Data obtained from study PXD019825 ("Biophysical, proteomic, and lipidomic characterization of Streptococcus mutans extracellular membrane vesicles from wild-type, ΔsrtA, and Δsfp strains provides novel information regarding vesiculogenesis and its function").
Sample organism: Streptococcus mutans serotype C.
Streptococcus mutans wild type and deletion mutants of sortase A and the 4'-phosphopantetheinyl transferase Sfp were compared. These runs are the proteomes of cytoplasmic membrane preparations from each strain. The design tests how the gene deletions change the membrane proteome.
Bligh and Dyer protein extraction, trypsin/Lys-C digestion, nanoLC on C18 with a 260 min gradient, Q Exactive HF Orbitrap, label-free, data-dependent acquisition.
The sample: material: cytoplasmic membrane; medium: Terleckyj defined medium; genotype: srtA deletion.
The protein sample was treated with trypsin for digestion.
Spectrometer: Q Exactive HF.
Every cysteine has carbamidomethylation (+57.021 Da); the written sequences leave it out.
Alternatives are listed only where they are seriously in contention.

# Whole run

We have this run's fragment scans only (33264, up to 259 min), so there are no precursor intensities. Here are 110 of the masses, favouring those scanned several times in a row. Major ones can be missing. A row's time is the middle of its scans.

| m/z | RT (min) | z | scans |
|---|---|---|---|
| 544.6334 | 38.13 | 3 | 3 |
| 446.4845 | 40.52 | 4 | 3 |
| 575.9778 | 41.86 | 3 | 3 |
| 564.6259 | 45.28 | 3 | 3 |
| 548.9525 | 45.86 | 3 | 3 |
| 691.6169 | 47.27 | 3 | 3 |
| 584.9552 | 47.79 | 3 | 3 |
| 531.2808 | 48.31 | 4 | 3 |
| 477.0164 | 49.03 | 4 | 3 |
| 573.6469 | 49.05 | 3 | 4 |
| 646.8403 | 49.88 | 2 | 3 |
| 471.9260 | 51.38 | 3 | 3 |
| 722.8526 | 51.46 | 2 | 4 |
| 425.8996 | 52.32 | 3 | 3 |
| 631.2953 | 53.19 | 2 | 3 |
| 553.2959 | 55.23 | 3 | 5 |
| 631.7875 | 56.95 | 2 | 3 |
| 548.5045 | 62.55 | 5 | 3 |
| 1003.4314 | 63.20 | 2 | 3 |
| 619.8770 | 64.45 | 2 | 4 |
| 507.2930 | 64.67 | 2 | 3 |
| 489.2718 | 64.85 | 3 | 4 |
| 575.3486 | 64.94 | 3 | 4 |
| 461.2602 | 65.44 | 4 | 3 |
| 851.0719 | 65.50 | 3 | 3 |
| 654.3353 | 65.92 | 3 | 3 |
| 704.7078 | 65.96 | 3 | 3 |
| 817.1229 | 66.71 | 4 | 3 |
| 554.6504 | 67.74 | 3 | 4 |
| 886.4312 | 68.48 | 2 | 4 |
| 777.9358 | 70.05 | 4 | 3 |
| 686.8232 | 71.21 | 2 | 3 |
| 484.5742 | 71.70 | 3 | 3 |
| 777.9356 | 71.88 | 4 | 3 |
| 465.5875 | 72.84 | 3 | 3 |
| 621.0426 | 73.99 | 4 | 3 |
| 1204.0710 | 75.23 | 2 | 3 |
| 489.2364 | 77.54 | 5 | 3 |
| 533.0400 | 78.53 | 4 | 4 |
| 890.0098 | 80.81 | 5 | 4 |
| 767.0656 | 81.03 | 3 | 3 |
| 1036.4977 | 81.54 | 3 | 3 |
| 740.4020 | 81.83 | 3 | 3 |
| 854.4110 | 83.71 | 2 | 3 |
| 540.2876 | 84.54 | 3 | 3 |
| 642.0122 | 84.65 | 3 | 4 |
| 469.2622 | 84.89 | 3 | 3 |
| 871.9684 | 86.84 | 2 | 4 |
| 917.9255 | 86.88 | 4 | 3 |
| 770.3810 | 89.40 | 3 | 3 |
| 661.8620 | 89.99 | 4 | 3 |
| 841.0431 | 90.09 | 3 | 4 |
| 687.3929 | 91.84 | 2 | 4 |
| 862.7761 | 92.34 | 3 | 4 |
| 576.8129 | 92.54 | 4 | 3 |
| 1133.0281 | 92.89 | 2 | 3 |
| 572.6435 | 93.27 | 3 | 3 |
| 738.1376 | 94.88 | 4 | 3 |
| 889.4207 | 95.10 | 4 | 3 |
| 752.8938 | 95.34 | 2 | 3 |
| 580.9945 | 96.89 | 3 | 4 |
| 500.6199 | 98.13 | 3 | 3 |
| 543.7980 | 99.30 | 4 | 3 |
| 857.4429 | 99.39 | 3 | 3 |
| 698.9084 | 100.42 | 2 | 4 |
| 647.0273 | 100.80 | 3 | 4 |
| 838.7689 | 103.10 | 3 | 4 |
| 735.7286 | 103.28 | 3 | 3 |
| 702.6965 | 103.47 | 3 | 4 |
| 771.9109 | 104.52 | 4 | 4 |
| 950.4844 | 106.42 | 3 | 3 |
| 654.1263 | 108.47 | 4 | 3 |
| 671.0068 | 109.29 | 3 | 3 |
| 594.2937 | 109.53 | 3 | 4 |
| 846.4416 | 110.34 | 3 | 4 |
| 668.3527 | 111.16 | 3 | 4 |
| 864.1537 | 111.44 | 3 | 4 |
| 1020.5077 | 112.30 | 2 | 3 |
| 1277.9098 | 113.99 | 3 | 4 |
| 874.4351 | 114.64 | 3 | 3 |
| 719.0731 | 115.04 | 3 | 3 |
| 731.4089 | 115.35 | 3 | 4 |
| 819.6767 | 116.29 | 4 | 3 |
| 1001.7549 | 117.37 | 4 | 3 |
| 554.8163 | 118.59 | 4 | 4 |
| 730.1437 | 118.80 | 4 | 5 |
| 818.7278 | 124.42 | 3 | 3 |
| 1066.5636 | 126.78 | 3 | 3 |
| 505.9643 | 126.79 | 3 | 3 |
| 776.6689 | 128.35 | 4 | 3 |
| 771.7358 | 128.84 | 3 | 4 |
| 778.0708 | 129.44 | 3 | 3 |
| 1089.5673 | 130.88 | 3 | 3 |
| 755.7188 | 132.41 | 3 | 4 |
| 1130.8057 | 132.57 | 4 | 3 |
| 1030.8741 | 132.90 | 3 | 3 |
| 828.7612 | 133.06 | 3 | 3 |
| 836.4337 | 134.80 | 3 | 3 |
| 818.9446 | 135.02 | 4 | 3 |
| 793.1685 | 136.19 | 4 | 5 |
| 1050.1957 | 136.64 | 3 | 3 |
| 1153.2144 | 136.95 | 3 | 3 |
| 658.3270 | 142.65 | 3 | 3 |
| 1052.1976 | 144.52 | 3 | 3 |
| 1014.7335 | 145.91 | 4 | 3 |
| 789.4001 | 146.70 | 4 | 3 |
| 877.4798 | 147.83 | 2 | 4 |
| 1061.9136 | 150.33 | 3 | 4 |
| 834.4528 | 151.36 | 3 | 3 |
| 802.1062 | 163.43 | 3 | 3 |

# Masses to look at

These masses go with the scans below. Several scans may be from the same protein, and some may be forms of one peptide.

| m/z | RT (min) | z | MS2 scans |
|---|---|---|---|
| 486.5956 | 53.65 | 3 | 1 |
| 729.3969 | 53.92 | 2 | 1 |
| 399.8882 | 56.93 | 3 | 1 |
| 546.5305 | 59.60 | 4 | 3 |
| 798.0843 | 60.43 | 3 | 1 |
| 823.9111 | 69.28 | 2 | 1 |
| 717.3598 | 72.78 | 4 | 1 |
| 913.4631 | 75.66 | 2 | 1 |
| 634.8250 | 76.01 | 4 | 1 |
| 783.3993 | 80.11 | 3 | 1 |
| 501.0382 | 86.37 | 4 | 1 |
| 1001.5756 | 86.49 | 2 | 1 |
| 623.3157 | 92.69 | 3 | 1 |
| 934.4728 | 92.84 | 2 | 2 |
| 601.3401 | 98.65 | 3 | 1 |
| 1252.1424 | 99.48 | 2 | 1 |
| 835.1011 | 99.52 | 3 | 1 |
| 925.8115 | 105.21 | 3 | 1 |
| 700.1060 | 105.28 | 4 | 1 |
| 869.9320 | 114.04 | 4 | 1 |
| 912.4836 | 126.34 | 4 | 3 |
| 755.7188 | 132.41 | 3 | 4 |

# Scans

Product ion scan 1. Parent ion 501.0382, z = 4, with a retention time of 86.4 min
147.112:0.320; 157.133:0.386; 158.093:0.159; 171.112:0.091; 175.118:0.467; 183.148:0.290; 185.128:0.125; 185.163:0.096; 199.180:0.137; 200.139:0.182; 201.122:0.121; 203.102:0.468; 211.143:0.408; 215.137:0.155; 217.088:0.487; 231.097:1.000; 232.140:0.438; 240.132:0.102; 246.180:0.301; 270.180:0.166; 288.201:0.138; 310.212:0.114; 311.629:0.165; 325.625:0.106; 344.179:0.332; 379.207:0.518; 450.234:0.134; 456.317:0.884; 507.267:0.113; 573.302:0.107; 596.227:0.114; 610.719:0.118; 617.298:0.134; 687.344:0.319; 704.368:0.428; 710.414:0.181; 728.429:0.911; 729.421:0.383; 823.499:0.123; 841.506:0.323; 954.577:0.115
Proposed peptides:
1. AKIYNNITELIGNTPIVK	very likely, 90%
Protein: Cysteine synthase (cysK, A0AAX1JZP6)
Peaks accounted for: 728.429 y7, 456.317 y4, 704.368 b6, 344.179 b6-NH3²⁺, 841.506 y8, 147.112 y1, 687.344 b6-NH3, 246.180 y2, 200.139 b2, 710.414 y7-H2O, 270.180 y5-H2O²⁺, 823.499 y8-H2O, 310.212 internal-PIV, 573.302 b5-NH3

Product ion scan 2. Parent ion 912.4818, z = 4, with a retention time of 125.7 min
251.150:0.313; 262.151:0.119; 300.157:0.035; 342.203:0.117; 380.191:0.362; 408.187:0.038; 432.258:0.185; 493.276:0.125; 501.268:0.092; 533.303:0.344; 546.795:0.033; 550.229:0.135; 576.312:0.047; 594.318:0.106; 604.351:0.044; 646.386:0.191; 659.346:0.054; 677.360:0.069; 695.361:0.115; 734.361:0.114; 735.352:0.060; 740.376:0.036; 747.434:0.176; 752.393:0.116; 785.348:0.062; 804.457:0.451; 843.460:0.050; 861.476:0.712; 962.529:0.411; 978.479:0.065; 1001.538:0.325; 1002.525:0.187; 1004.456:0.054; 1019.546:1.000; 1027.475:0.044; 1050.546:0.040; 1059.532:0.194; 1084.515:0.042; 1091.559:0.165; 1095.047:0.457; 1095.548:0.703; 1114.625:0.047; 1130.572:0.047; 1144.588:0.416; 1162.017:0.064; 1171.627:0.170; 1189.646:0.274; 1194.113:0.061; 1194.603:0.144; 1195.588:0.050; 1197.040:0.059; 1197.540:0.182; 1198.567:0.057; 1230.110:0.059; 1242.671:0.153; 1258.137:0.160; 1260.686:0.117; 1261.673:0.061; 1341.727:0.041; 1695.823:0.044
Proposed peptides:
1. IHELTTGPEILEAFGSHGLDAVVAGIGTGGTITGISR	near certain, 99%
Protein: Cysteine synthase (cysK, A0AAX1JZP6)
Peaks accounted for: 1019.546 y11, 861.476 y9, 1095.548 b21²⁺ iso1, 1095.047 b21²⁺, 804.457 y8, 1144.588 b22²⁺, 962.529 y10, 380.191 b3, 533.303 y5, 1001.538 y11-H2O, 251.150 b2, 1189.646 y13, 1059.532 b20²⁺, 646.386 y6, 1002.525 y11-NH3, 432.258 y4, 747.434 y7, 1171.627 y13-H2O, 1091.559 b10, 1258.137 b25²⁺, 1242.671 y14-H2O, 493.276 b4, 262.151 y2, 1260.686 y14, 752.393 b7, 594.318 b5, 501.268 y11-H2O²⁺, 677.360 b6-H2O, 978.479 b9, 1194.113 b23²⁺, 843.460 y9-H2O, 576.312 b5-H2O, 1114.625 y12-H2O, 300.157 internal-LDA

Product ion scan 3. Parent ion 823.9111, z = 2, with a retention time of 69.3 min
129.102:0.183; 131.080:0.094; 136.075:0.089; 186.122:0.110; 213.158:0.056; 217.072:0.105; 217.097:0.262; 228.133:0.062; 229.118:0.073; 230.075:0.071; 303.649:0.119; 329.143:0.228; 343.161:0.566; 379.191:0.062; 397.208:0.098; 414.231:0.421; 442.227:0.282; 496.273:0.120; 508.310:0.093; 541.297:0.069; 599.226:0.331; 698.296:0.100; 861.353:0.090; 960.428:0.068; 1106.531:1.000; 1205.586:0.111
Proposed peptides:
1. LN(deam)NVVPEDAADVYVK	toss-up, 45%
2. LNN(deam)VVPEDAADVYVK	toss-up, 40%
The doubt is over which residue is modified.
Protein: Cysteine synthase (cysK, A0AAX1JZP6)
Peaks accounted for (first sequence): 1106.531 y10, 343.161 b3, 414.231 a4, 599.226 internal-PEDAAD, 442.227 b4, 329.143 internal-N(deam)NV, 129.102 y1-H2O, 1205.586 y11, 508.310 y4, 136.075 imm. Y, 229.118 b2, 230.075 internal-N(deam)N, 541.297 b5

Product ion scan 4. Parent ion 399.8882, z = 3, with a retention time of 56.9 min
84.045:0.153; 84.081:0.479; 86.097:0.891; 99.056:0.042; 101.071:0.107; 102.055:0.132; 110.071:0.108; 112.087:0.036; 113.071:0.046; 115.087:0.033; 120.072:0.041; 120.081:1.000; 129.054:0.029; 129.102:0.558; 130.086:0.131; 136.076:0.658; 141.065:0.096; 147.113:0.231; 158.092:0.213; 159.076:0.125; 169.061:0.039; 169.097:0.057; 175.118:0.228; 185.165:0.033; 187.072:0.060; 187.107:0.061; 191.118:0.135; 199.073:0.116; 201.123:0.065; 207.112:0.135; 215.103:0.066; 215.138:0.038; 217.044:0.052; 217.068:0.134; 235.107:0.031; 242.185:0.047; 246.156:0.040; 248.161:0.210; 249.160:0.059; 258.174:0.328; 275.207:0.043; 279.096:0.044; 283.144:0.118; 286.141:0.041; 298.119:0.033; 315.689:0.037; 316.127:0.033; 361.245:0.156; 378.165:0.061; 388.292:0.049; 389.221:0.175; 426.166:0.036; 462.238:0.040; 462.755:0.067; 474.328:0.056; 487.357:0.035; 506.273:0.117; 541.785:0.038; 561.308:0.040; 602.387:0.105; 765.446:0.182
Proposed peptides:
1. VDAFYDVLKK	near certain, 99%
Protein: Probable dual-specificity RNA methyltransferase RlmN (rlmN, Q8DVG8)
Peaks accounted for: 120.081 imm. F, 86.097 imm. L/I, 136.076 imm. Y, 129.102 y1-H2O, 84.081 imm. K-NH3, 147.113 y1, 765.446 y6, 130.086 y1-NH3, 159.076 internal-DA-CO, 602.387 y5, 215.103 b2, 378.165 internal-YDV, 187.107 a2, 187.072 internal-DA, 388.292 y3, 242.185 internal-LK, 279.096 internal-YD, 275.207 y2, 286.141 b3, 426.166 internal-FYD, 487.357 y4

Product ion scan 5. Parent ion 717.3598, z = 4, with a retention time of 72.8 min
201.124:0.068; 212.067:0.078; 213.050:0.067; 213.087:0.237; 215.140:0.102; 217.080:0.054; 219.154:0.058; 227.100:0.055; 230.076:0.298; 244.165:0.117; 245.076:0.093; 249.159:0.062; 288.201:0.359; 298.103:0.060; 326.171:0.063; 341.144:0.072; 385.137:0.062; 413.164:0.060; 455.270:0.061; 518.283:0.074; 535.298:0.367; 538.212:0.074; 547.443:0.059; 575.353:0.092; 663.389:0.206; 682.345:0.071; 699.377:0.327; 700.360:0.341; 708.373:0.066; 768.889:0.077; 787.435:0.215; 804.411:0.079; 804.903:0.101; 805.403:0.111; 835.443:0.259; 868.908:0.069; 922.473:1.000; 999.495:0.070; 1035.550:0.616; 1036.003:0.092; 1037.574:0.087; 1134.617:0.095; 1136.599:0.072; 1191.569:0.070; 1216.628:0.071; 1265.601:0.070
Proposed peptides:
1. DNPDIKIYGLEADESAVLSGDKPGPHK as its M+1 isotope	very likely, 85%
Protein: Cysteine synthase (cysK, A0AAX1JZP6)
Peaks accounted for: 922.473 y9, 1035.550 y10, 535.298 y5, 230.076 b2, 835.443 y8, 213.087 internal-PD, 663.389 y6, 1134.617 y11, 245.076 internal-DE, 1036.003 b20-NH3²⁺, 804.411 y16²⁺, 212.067 b2-H2O, 768.889 y15²⁺, 518.283 y10²⁺, 538.212 b5-NH3, 999.495 b9-NH3, 201.124 internal-LS, 213.050 b2-NH3, 326.171 internal-PDI, 217.080 internal-ES

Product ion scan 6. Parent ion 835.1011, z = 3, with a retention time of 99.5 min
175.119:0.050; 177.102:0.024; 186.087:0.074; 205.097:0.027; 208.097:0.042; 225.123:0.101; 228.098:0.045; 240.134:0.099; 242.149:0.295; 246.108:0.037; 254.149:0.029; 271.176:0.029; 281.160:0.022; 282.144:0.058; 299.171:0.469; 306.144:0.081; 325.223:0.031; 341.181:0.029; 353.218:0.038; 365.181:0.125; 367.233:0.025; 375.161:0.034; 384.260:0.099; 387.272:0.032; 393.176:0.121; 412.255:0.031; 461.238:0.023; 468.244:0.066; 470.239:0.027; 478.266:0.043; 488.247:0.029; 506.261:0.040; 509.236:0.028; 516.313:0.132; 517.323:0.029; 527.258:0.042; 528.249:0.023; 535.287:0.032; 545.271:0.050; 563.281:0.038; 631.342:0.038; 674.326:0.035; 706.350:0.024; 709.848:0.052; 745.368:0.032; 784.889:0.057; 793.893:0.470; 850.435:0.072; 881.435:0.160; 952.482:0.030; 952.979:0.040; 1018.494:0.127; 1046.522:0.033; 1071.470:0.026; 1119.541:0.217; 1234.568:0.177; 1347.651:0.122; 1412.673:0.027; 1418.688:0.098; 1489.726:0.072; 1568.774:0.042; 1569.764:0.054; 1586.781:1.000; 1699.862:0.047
Proposed peptides:
1. IQGISTGFIPAALDTHSYDEVIR	near certain, 99%
Protein: Cysteine synthase (cysK, A0AAX1JZP6)
Peaks accounted for: 1586.781 y14, 793.893 y14²⁺, 299.171 b3, 242.149 b2, 1119.541 y9, 1234.568 y10, 881.435 y7, 516.313 y4, 1018.494 y8, 1347.651 y11, 393.176 internal-STGF, 225.123 b2-NH3, 240.134 internal-PAA, 384.260 a4, 1418.688 y12, 306.144 internal-TGF, 186.087 internal-QG, 1489.726 y13, 850.435 y15²⁺, 468.244 internal-PAALD, 282.144 b3-NH3, 784.889 y14-H2O²⁺, 1569.764 y14-NH3, 709.848 y12²⁺, 175.119 y1, 1699.862 y15, 228.098 internal-STG-H2O, 1568.774 y14-H2O, 952.979 y17²⁺ iso1, 631.342 y5, 353.218 internal-IPAA, 246.108 internal-STG, 674.326 y11²⁺, 1046.522 y19²⁺, 745.368 y13²⁺, 387.272 y3, 412.255 b4, 952.482 y17²⁺, 271.176 a3, 205.097 internal-GF, 177.102 internal-GF-CO, 281.160 b3-H2O

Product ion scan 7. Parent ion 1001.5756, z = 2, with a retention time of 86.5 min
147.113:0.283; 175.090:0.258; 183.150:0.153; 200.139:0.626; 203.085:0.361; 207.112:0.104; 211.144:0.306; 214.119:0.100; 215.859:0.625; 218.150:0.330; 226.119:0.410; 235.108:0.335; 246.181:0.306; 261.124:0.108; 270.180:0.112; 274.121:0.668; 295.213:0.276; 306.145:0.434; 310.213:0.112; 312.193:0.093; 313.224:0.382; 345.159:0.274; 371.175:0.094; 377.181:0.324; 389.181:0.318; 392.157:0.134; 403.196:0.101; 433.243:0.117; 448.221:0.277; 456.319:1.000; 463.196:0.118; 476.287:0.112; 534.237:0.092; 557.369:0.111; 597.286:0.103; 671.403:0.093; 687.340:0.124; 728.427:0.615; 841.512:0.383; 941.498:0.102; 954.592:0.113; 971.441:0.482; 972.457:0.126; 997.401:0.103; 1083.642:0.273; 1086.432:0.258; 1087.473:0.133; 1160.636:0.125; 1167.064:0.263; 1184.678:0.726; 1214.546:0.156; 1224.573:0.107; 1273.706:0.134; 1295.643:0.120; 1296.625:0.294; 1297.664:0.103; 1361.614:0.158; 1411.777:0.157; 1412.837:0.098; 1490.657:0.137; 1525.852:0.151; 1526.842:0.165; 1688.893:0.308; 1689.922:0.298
Proposed peptides:
1. AKIYNNITELIGNTPIVK as its M+1 isotope	near certain, 99%
Protein: Cysteine synthase (cysK, A0AAX1JZP6)
Peaks accounted for: 456.319 y4, 1184.678 y11, 200.139 b2, 728.427 y7, 841.512 y8, 313.224 b3, 1688.893 y15, 246.181 y2, 147.113 y1, 295.213 b3-H2O, 1083.642 y10, 1526.842 y14 iso1, 1525.852 y14, 392.157 internal-YNN, 1273.706 b11, 1160.636 b10, 687.340 b6-NH3, 954.592 y9, 476.287 b4, 310.213 internal-PIV, 557.369 y5, 312.193 internal-TPI, 671.403 y6

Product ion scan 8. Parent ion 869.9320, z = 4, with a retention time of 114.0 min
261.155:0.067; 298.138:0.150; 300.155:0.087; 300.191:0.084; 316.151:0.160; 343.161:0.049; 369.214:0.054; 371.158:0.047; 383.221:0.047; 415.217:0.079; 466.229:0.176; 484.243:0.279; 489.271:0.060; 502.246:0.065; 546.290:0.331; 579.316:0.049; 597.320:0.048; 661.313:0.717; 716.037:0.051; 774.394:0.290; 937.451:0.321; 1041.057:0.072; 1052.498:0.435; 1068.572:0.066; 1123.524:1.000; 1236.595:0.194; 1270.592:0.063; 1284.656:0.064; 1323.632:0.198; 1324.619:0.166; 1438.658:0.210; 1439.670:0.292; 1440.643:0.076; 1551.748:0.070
Proposed peptides: none found
Seems to contain ions of: SVIDSIADYLDGDLNK (2+, m/z 869.43): 261.155 y2, 300.191 b3, 415.217 b4, 546.290 y5, 661.313 y6, 774.394 y7, 1123.524 y10, 1551.748 y14

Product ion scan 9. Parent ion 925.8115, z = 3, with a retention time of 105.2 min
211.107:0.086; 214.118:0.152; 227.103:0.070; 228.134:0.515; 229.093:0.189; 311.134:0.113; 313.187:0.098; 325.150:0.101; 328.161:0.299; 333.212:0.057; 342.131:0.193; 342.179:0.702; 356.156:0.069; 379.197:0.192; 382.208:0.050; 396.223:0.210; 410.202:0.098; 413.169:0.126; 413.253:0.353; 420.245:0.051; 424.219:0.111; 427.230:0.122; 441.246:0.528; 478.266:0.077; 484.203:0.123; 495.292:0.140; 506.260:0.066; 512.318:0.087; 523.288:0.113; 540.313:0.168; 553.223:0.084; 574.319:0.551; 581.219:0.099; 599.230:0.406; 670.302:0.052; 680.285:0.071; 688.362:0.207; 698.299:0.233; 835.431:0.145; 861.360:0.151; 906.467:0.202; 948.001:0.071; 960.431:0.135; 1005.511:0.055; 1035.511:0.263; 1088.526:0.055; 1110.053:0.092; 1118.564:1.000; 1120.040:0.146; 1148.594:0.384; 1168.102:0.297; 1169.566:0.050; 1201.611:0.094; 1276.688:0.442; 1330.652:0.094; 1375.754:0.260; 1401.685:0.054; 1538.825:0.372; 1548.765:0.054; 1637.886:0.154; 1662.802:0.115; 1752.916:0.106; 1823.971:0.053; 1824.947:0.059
Proposed peptides:
1. LNNVVPEDAADVYVKLEAFNPGSSVK	near certain, 99%
Protein: Cysteine synthase (cysK, A0AAX1JZP6)
Peaks accounted for: 1118.564 y21²⁺, 342.179 b3, 574.319 y6, 441.246 b4, 228.134 b2, 1276.688 y12, 599.230 internal-PEDAAD, 1148.594 y11, 1538.825 y14, 413.253 a4, 328.161 internal-NNV, 1168.102 y22²⁺, 1035.511 y10, 1375.754 y13, 688.362 y7, 906.467 y9, 342.131 internal-PED, 229.093 internal-NN, 540.313 b5, 1637.886 y15, 214.118 internal-NV, 835.431 y8, 413.169 internal-PEDA, 484.203 internal-PEDAA, 427.230 internal-NNVV, 523.288 b5-NH3, 424.219 b4-NH3, 1752.916 y16, 325.150 b3-NH3, 313.187 internal-NVV, 1110.053 y21-NH3²⁺, 512.318 a5, 211.107 b2-NH3, 948.001 y18²⁺, 227.103 internal-PE, 356.156 internal-NPGS, 333.212 y3, 1005.511 y19²⁺, 420.245 y4

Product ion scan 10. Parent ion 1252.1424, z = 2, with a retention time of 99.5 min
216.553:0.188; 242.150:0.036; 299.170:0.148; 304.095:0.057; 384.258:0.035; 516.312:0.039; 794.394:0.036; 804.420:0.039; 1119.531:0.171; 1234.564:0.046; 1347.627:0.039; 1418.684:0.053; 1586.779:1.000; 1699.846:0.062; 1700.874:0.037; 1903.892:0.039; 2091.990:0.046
The same neutral mass as scan 6, in a different charge state and at about the same time. The peaks in common include that scan's b2, b3, y4, y9, y10, y12, y14 and y15.
Proposed peptides:
1. IQGISTGFIPAALDTHSYDEVIR	very likely, 90%
Protein: Cysteine synthase (cysK, A0AAX1JZP6)
Peaks accounted for: 1586.779 y14, 1119.531 y9, 299.170 b3, 1699.846 y15, 1418.684 y12, 1234.564 y10, 804.420 b8, 516.312 y4, 794.394 y6, 242.150 b2

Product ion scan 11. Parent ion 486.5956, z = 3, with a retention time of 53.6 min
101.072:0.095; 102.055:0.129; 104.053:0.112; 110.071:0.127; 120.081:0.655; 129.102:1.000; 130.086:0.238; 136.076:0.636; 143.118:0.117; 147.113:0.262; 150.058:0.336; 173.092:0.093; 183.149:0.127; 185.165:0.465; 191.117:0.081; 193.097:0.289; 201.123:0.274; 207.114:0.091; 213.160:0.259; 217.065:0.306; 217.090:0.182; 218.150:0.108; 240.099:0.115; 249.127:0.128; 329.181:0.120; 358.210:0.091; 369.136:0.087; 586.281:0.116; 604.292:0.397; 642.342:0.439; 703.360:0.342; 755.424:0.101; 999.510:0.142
Proposed peptides:
1. LKDIGDIVEQEAK	very likely, 90%
Protein: histidine kinase (IGS65_002630, A0AAX1K4U5)
Peaks accounted for: 129.102 y1-H2O, 642.342 b6, 604.292 y5, 703.360 y6, 201.123 y2-NH3, 147.113 y1, 130.086 y1-NH3, 102.055 imm. E, 329.181 y3-H2O, 586.281 y5-H2O, 218.150 y2, 755.424 b7, 101.072 imm. Q

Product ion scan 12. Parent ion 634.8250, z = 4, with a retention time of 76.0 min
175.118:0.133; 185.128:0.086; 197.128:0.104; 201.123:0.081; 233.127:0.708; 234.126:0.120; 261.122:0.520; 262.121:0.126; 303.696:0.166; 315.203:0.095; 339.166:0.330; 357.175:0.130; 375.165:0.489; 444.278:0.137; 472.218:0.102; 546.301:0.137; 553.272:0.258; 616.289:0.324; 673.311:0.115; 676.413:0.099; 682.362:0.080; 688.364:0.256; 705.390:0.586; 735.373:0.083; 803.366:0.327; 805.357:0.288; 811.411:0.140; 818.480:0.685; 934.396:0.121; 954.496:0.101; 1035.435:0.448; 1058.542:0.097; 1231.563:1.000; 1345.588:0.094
Proposed peptides:
1. KLSYVNLIPYNPVTEHDQYSR	near certain, 99%
Protein: Probable dual-specificity RNA methyltransferase RlmN (rlmN, Q8DVG8)
Peaks accounted for: 1231.563 y10, 233.127 internal-PY-CO, 818.480 b7, 705.390 b6, 261.122 internal-PY, 375.165 internal-PYN, 1035.435 y8, 803.366 y13²⁺, 616.289 y10²⁺, 805.357 y6, 553.272 y4, 688.364 b6-NH3, 175.118 y1, 934.396 y7, 673.311 y11²⁺, 197.128 internal-PV, 472.218 internal-PYNP, 1345.588 y11, 201.123 internal-LS

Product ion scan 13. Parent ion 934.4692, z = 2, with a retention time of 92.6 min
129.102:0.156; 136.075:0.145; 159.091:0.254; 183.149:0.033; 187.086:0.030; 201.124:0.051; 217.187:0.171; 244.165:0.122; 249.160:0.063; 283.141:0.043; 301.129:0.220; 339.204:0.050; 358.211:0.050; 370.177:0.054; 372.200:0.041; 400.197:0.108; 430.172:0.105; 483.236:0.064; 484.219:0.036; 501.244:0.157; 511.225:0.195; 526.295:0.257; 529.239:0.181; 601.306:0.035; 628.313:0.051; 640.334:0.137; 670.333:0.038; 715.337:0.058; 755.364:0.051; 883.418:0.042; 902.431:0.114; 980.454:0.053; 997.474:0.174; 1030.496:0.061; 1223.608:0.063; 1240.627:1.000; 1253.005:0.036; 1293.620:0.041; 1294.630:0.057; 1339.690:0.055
Proposed peptides:
1. EVGGWVPLQFDNPANPK	near certain, 99%
Protein: Cysteine synthase (cysK, A0AAX1JZP6)
Peaks accounted for: 1240.627 y11, 526.295 y5, 159.091 imm. W, 301.129 internal-GGW, 511.225 b5-H2O, 529.239 b5, 501.244 a5, 129.102 y1-H2O, 640.334 y6, 244.165 y2, 902.431 y8, 400.197 internal-VGGW, 1223.608 y11-NH3, 1030.496 y9, 715.337 internal-PLQFDN, 1339.690 y12, 201.124 a2, 628.313 b6, 755.364 y7, 358.211 y3, 339.204 internal-PLQ, 283.141 internal-NPA

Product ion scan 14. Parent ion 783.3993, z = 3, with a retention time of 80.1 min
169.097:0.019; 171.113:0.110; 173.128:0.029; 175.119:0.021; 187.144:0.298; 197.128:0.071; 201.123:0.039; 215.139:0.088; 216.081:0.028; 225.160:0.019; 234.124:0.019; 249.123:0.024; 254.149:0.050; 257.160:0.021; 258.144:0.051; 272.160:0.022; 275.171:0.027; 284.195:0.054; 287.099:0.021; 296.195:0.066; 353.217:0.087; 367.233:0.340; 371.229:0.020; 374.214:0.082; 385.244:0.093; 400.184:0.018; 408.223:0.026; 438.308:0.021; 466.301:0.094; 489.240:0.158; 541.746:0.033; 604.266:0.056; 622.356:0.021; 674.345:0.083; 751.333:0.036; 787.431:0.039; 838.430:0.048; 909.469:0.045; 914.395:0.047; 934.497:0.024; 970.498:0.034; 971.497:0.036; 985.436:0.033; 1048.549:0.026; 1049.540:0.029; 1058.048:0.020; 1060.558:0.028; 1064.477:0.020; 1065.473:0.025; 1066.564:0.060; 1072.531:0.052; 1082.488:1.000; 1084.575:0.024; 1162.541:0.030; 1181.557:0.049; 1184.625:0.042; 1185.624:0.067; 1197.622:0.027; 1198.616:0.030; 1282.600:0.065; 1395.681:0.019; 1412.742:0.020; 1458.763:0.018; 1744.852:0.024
Proposed peptides: not identified
Seems to contain ions of: TISGLVRPSSGEINFLGNDIQK (3+, m/z 782.42): 215.139 b2, 275.171 y2, 674.345 y6, 787.431 y7, 934.497 y8, 1048.549 y9, 1184.625 b12

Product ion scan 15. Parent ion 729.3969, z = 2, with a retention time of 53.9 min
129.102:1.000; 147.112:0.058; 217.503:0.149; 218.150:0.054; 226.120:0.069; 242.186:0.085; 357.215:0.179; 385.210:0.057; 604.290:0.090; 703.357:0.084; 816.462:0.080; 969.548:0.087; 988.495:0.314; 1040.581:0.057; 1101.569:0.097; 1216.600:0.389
Same neutral mass as scan 11, at another charge and at about the same time. The peaks in common include scan 11's y1, y2, y5 and y6.
Proposed peptides:
1. LKDIGDIVEQEAK	near certain, 99%
Protein: histidine kinase (IGS65_002630, A0AAX1K4U5)
Peaks accounted for: 129.102 y1-H2O, 1216.600 y11, 988.495 y9, 357.215 b3, 1101.569 y10, 604.290 y5, 242.186 b2, 703.357 y6, 816.462 y7, 147.112 y1, 385.210 internal-GDIV, 218.150 y2

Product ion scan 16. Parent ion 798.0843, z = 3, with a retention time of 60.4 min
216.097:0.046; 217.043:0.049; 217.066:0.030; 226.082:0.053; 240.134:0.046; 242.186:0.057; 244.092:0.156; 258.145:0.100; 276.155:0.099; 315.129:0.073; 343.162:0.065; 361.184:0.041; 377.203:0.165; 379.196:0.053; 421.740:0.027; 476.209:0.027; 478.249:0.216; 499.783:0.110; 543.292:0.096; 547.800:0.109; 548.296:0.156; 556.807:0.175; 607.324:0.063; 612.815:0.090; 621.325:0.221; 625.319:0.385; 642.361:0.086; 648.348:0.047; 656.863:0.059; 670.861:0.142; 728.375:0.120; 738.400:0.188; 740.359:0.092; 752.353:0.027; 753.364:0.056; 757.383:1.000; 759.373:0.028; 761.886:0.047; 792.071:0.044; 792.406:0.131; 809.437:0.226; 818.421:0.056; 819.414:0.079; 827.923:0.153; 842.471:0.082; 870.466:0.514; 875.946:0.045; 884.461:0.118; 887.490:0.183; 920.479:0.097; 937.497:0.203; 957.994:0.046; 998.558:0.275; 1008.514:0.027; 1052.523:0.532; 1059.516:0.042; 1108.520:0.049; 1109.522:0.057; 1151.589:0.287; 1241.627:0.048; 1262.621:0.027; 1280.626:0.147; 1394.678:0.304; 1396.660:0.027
Proposed peptides:
1. LKDIGDIVEQ(deam)EAKNIYGQTEK	toss-up, 40%
Protein: histidine kinase (IGS65_002630, A0AAX1K4U5), if the peptide is right
Peaks accounted for: 625.319 b6-NH3, 1151.589 y10, 621.325 b11²⁺, 738.400 b7-NH3, 377.203 y3, 792.406 precursor-NH3³⁺, 258.145 y2-H2O, 276.155 y2, 819.414 y14²⁺, 242.186 b2, 1241.627 b11, 875.946 y15²⁺, 792.071 precursor-H2O³⁺, 1008.514 b18²⁺, 1262.621 y11-H2O

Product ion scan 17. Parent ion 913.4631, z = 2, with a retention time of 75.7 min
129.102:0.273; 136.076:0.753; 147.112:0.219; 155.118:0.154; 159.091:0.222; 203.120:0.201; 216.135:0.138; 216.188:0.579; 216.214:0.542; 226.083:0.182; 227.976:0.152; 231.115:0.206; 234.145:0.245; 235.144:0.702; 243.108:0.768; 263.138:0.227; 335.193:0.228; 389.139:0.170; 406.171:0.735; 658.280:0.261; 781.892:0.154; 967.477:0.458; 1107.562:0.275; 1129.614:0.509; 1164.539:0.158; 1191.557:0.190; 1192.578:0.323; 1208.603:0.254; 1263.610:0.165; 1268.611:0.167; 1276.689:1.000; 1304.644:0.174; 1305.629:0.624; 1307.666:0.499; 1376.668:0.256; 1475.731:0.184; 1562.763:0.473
Proposed peptides:
1. NQYIVTPDNGTLSYIK	very likely, 90%
Protein: Uncharacterized protein (Q93D99)
Peaks accounted for: 243.108 b2, 136.076 imm. Y, 406.171 b3, 1107.562 y10, 129.102 y1-H2O, 1208.603 y11, 147.112 y1, 226.083 b2-NH3

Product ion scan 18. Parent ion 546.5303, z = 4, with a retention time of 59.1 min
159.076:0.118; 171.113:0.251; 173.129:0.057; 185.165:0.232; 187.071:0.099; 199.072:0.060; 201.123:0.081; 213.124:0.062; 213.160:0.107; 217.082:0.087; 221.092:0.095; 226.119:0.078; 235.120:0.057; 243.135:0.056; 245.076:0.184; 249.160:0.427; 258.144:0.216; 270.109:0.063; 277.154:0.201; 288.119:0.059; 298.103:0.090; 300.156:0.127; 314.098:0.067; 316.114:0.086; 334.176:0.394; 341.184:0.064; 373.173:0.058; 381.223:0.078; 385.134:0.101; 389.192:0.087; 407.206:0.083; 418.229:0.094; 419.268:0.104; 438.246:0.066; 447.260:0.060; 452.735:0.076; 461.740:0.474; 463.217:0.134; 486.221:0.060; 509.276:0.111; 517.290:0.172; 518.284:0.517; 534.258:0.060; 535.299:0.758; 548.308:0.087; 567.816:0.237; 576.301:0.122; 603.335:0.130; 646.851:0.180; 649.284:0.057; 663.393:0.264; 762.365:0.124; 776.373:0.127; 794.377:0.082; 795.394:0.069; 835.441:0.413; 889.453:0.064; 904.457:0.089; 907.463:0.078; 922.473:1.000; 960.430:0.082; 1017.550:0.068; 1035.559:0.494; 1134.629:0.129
Proposed peptides:
1. IYGLEADESAVLSGDKPGPHK	near certain, 99%
Protein: Cysteine synthase (cysK, A0AAX1JZP6)
Peaks accounted for: 922.473 y9, 535.299 y5, 518.284 y10²⁺, 1035.559 y10, 461.740 y9²⁺, 249.160 a2, 835.441 y8, 334.176 b3, 663.393 y6, 171.113 internal-GL, 567.816 y11²⁺, 185.165 internal-VL-CO, 258.144 internal-SAV, 277.154 b2, 245.076 internal-DE, 646.851 y13²⁺, 463.217 internal-YGLE, 603.335 y12²⁺, 1134.629 y11, 300.156 internal-GLE, 762.365 b7, 576.301 b5, 159.076 internal-SA, 509.276 y10-H2O²⁺, 213.160 internal-VL, 419.268 a4, 187.071 internal-AD, 221.092 internal-YG, 418.229 y8²⁺, 298.103 internal-EAD-H2O, 904.457 y9-H2O, 548.308 a5, 389.192 internal-PGPH, 217.082 internal-ES, 316.114 internal-EAD, 960.430 b9-H2O, 201.123 internal-LS, 381.223 y3, 452.735 y9-H2O²⁺, 795.394 y16-H2O²⁺, 1017.550 y10-H2O, 438.246 y4, 341.184 internal-DKP, 270.109 internal-ESA-H2O, 447.260 b4, 199.072 internal-ES-H2O, 288.119 internal-ESA, 373.173 internal-LSGD, 235.120 internal-PH, 173.129 internal-LS-CO, 243.135 internal-LE

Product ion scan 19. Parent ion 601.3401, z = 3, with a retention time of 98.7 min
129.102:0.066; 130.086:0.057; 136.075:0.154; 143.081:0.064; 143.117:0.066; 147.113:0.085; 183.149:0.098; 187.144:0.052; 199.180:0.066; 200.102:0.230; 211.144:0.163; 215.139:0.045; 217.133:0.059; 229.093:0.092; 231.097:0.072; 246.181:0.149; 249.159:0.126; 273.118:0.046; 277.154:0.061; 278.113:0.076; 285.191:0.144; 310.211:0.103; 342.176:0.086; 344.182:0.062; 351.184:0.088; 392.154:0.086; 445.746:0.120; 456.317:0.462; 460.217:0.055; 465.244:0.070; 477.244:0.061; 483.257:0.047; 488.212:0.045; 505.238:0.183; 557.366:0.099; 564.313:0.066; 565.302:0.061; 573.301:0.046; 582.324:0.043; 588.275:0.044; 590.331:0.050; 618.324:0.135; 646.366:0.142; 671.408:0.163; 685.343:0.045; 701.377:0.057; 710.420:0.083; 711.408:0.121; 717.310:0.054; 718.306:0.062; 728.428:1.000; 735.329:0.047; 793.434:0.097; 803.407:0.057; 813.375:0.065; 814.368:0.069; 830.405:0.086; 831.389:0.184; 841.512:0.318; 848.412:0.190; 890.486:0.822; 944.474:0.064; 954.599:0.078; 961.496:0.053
Compared with scan 1, this peptide measures about 199.13 Da lighter. The peaks in common include that scan's y1, y2, y4, y7 and y8. Moved by the same mass: scan 1's b6 to 505.238 (b4 here).
Proposed peptides:
1. IYNNITELIGNTPIVK	near certain, 99%
Protein: Cysteine synthase (cysK, A0AAX1JZP6)
Peaks accounted for: 728.428 y7, 456.317 y4, 841.512 y8, 848.412 b7, 831.389 b7-NH3, 505.238 b4, 671.408 y6, 211.144 internal-PI, 136.075 imm. Y, 246.181 y2, 618.324 b5, 249.159 a2, 711.408 y7-NH3, 310.211 internal-PIV, 557.366 y5, 183.149 internal-PI-CO, 229.093 internal-NN, 342.176 internal-NNI, 392.154 internal-YNN, 830.405 b7-H2O, 147.113 y1, 710.420 y7-H2O, 954.599 y9, 278.113 internal-YN, 231.097 internal-TE, 129.102 y1-H2O, 944.474 b8-NH3, 344.182 internal-ITE, 477.244 a4, 277.154 b2, 130.086 y1-NH3, 961.496 b8, 187.144 internal-IT-CO, 590.331 a5, 273.118 internal-GNT, 215.139 internal-IT, 488.212 b4-NH3
Looks chimeric with: AAGLPFGPLFGR (2+, m/z 601.84): 143.081 b2, 200.102 b3, 646.366 y6, 793.434 y7, 890.486 y8

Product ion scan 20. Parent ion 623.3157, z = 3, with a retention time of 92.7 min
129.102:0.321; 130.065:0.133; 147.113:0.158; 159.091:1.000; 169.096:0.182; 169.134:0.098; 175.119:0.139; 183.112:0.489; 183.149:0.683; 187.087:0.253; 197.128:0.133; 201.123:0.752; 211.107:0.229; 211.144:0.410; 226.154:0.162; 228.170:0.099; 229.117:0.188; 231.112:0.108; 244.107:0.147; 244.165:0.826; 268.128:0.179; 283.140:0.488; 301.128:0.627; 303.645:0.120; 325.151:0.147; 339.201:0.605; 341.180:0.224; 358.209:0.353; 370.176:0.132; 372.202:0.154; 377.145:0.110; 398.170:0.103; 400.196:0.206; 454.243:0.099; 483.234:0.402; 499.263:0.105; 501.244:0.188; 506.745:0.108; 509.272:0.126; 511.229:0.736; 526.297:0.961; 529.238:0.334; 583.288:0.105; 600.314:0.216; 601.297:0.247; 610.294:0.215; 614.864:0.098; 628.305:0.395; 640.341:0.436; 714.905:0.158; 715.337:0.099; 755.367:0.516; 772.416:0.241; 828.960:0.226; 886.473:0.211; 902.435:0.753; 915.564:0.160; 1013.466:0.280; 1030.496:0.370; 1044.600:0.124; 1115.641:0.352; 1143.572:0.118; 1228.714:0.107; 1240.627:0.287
Same neutral mass as scan 13, at another charge and at about the same time. The peaks in common include that scan's y2, y3, y5, y6, y7, y8, y9 and y11.
Proposed peptides:
1. EVGGWVPLQFDNPANPK	near certain, 99%
Protein: Cysteine synthase (cysK, A0AAX1JZP6)
Peaks accounted for: 159.091 imm. W, 526.297 y5, 244.165 y2, 902.435 y8, 201.123 a2, 511.229 b5-H2O, 183.149 internal-PL-CO, 301.128 internal-GGW, 339.201 internal-PLQ, 755.367 y7, 283.140 internal-NPA, 640.341 y6, 211.144 internal-PL, 628.305 b6, 1030.496 y9, 358.209 y3, 529.238 b5, 129.102 y1-H2O, 1240.627 y11, 1013.466 y9-NH3, 601.297 internal-PLQFD, 211.107 b2-H2O, 341.180 y3-NH3, 600.314 a6, 610.294 b6-H2O, 400.196 internal-VGGW, 229.117 b2, 501.244 a5, 169.096 internal-PA, 268.128 b3-H2O, 226.154 y2-H2O, 147.113 y1, 244.107 internal-GW, 325.151 b4-H2O, 197.128 internal-VP, 509.272 y5-NH3, 1143.572 y10, 377.145 internal-FDN, 506.745 y9-H2O²⁺, 715.337 internal-PLQFDN, 169.134 internal-VP-CO

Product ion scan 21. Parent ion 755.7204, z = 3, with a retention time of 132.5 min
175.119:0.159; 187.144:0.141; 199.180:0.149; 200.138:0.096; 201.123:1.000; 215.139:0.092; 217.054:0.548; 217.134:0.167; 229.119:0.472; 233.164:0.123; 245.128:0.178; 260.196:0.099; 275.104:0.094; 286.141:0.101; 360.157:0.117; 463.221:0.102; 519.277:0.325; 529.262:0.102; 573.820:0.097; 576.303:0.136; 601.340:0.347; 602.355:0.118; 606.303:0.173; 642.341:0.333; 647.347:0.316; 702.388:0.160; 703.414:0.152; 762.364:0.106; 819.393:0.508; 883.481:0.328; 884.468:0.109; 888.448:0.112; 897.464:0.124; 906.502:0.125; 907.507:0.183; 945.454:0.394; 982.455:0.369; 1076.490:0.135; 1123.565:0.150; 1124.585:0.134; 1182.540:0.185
Proposed peptides: unknown

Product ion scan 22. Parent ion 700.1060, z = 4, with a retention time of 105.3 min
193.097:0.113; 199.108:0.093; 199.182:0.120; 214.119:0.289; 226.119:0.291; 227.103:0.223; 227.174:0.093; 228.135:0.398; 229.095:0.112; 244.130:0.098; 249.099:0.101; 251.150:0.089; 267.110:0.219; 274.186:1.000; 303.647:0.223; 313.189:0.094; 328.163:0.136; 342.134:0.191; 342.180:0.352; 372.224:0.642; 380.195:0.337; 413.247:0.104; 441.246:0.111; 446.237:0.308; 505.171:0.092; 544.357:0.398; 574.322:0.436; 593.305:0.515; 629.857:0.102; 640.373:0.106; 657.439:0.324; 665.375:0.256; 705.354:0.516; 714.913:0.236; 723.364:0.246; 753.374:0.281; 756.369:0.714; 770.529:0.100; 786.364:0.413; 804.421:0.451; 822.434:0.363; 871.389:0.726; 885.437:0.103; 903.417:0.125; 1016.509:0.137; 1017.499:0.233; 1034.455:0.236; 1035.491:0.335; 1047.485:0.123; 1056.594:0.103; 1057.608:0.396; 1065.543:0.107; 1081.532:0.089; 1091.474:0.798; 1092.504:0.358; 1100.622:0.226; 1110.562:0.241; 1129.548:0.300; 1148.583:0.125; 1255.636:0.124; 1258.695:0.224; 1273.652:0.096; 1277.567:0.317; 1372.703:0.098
Proposed peptides:
1. LNNVVPEDAADVYVKLEAFNPGSSVK with a sodium ion in place of a proton (+21.982 Da) (unlocalised)	toss-up, 40%
Protein: Cysteine synthase (cysK, A0AAX1JZP6), if the peptide is right
Peaks accounted for: 574.322 y6, 228.135 b2, 342.180 b3, 1129.548 y21²⁺, 753.374 y21³⁺, 1017.499 y10-H2O, 1258.695 y12-H2O, 1016.509 y19²⁺, 1148.583 y11, 903.417 b8, 441.246 b4

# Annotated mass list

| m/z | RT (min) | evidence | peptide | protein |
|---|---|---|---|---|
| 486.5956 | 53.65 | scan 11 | LKDIGDIVEQEAK | histidine kinase (A0AAX1K4U5) |
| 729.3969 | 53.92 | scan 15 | LKDIGDIVEQEAK | histidine kinase (A0AAX1K4U5) |
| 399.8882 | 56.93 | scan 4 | VDAFYDVLKK | rlmN |
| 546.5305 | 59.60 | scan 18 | IYGLEADESAVLSGDKPGPHK | cysK |
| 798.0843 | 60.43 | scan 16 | LKDIGDIVEQ(deam)EAKNIYGQTEK (only a guess) | histidine kinase (A0AAX1K4U5), if the peptide is right |
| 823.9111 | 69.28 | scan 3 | LN(deam)NVVPEDAADVYVK (site uncertain) | cysK |
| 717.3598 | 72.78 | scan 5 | DNPDIKIYGLEADESAVLSGDKPGPHK as its M+1 isotope | cysK |
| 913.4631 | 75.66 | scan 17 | NQYIVTPDNGTLSYIK | Uncharacterized protein (Q93D99) |
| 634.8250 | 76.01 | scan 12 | KLSYVNLIPYNPVTEHDQYSR | rlmN |
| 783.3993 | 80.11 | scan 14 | unknown | - |
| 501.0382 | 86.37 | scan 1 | AKIYNNITELIGNTPIVK | cysK |
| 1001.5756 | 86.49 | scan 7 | AKIYNNITELIGNTPIVK as its M+1 isotope | cysK |
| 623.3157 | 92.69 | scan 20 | EVGGWVPLQFDNPANPK | cysK |
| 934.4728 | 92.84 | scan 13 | EVGGWVPLQFDNPANPK | cysK |
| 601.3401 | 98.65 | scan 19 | IYNNITELIGNTPIVK | cysK |
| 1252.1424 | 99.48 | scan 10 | IQGISTGFIPAALDTHSYDEVIR | cysK |
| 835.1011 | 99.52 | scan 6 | IQGISTGFIPAALDTHSYDEVIR | cysK |
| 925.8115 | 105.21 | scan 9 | LNNVVPEDAADVYVKLEAFNPGSSVK | cysK |
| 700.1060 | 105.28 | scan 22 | LNNVVPEDAADVYVKLEAFNPGSSVK + a sodium ion in place of a proton (+21.982 Da) (site open) (only a guess) | cysK, if the peptide is right |
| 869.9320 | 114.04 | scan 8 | unknown | - |
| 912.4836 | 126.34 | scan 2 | IHELTTGPEILEAFGSHGLDAVVAGIGTGGTITGISR | cysK |
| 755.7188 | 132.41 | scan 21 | unknown | - |

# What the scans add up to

- Scans 1, 2, 3, 5, 6, 7, 9, 10, 13, 18, 19 and 20: 9 peptides of Cysteine synthase (cysK, A0AAX1JZP6). These scans cover residues 2-45, 136-189 and 194-243 of its 308 residues. Scan 22 may belong here too.
- Scans 4 and 12: 2 peptides of Probable dual-specificity RNA methyltransferase RlmN (rlmN, Q8DVG8). These scans cover residues 286-306 and 312-321 of its 361 residues.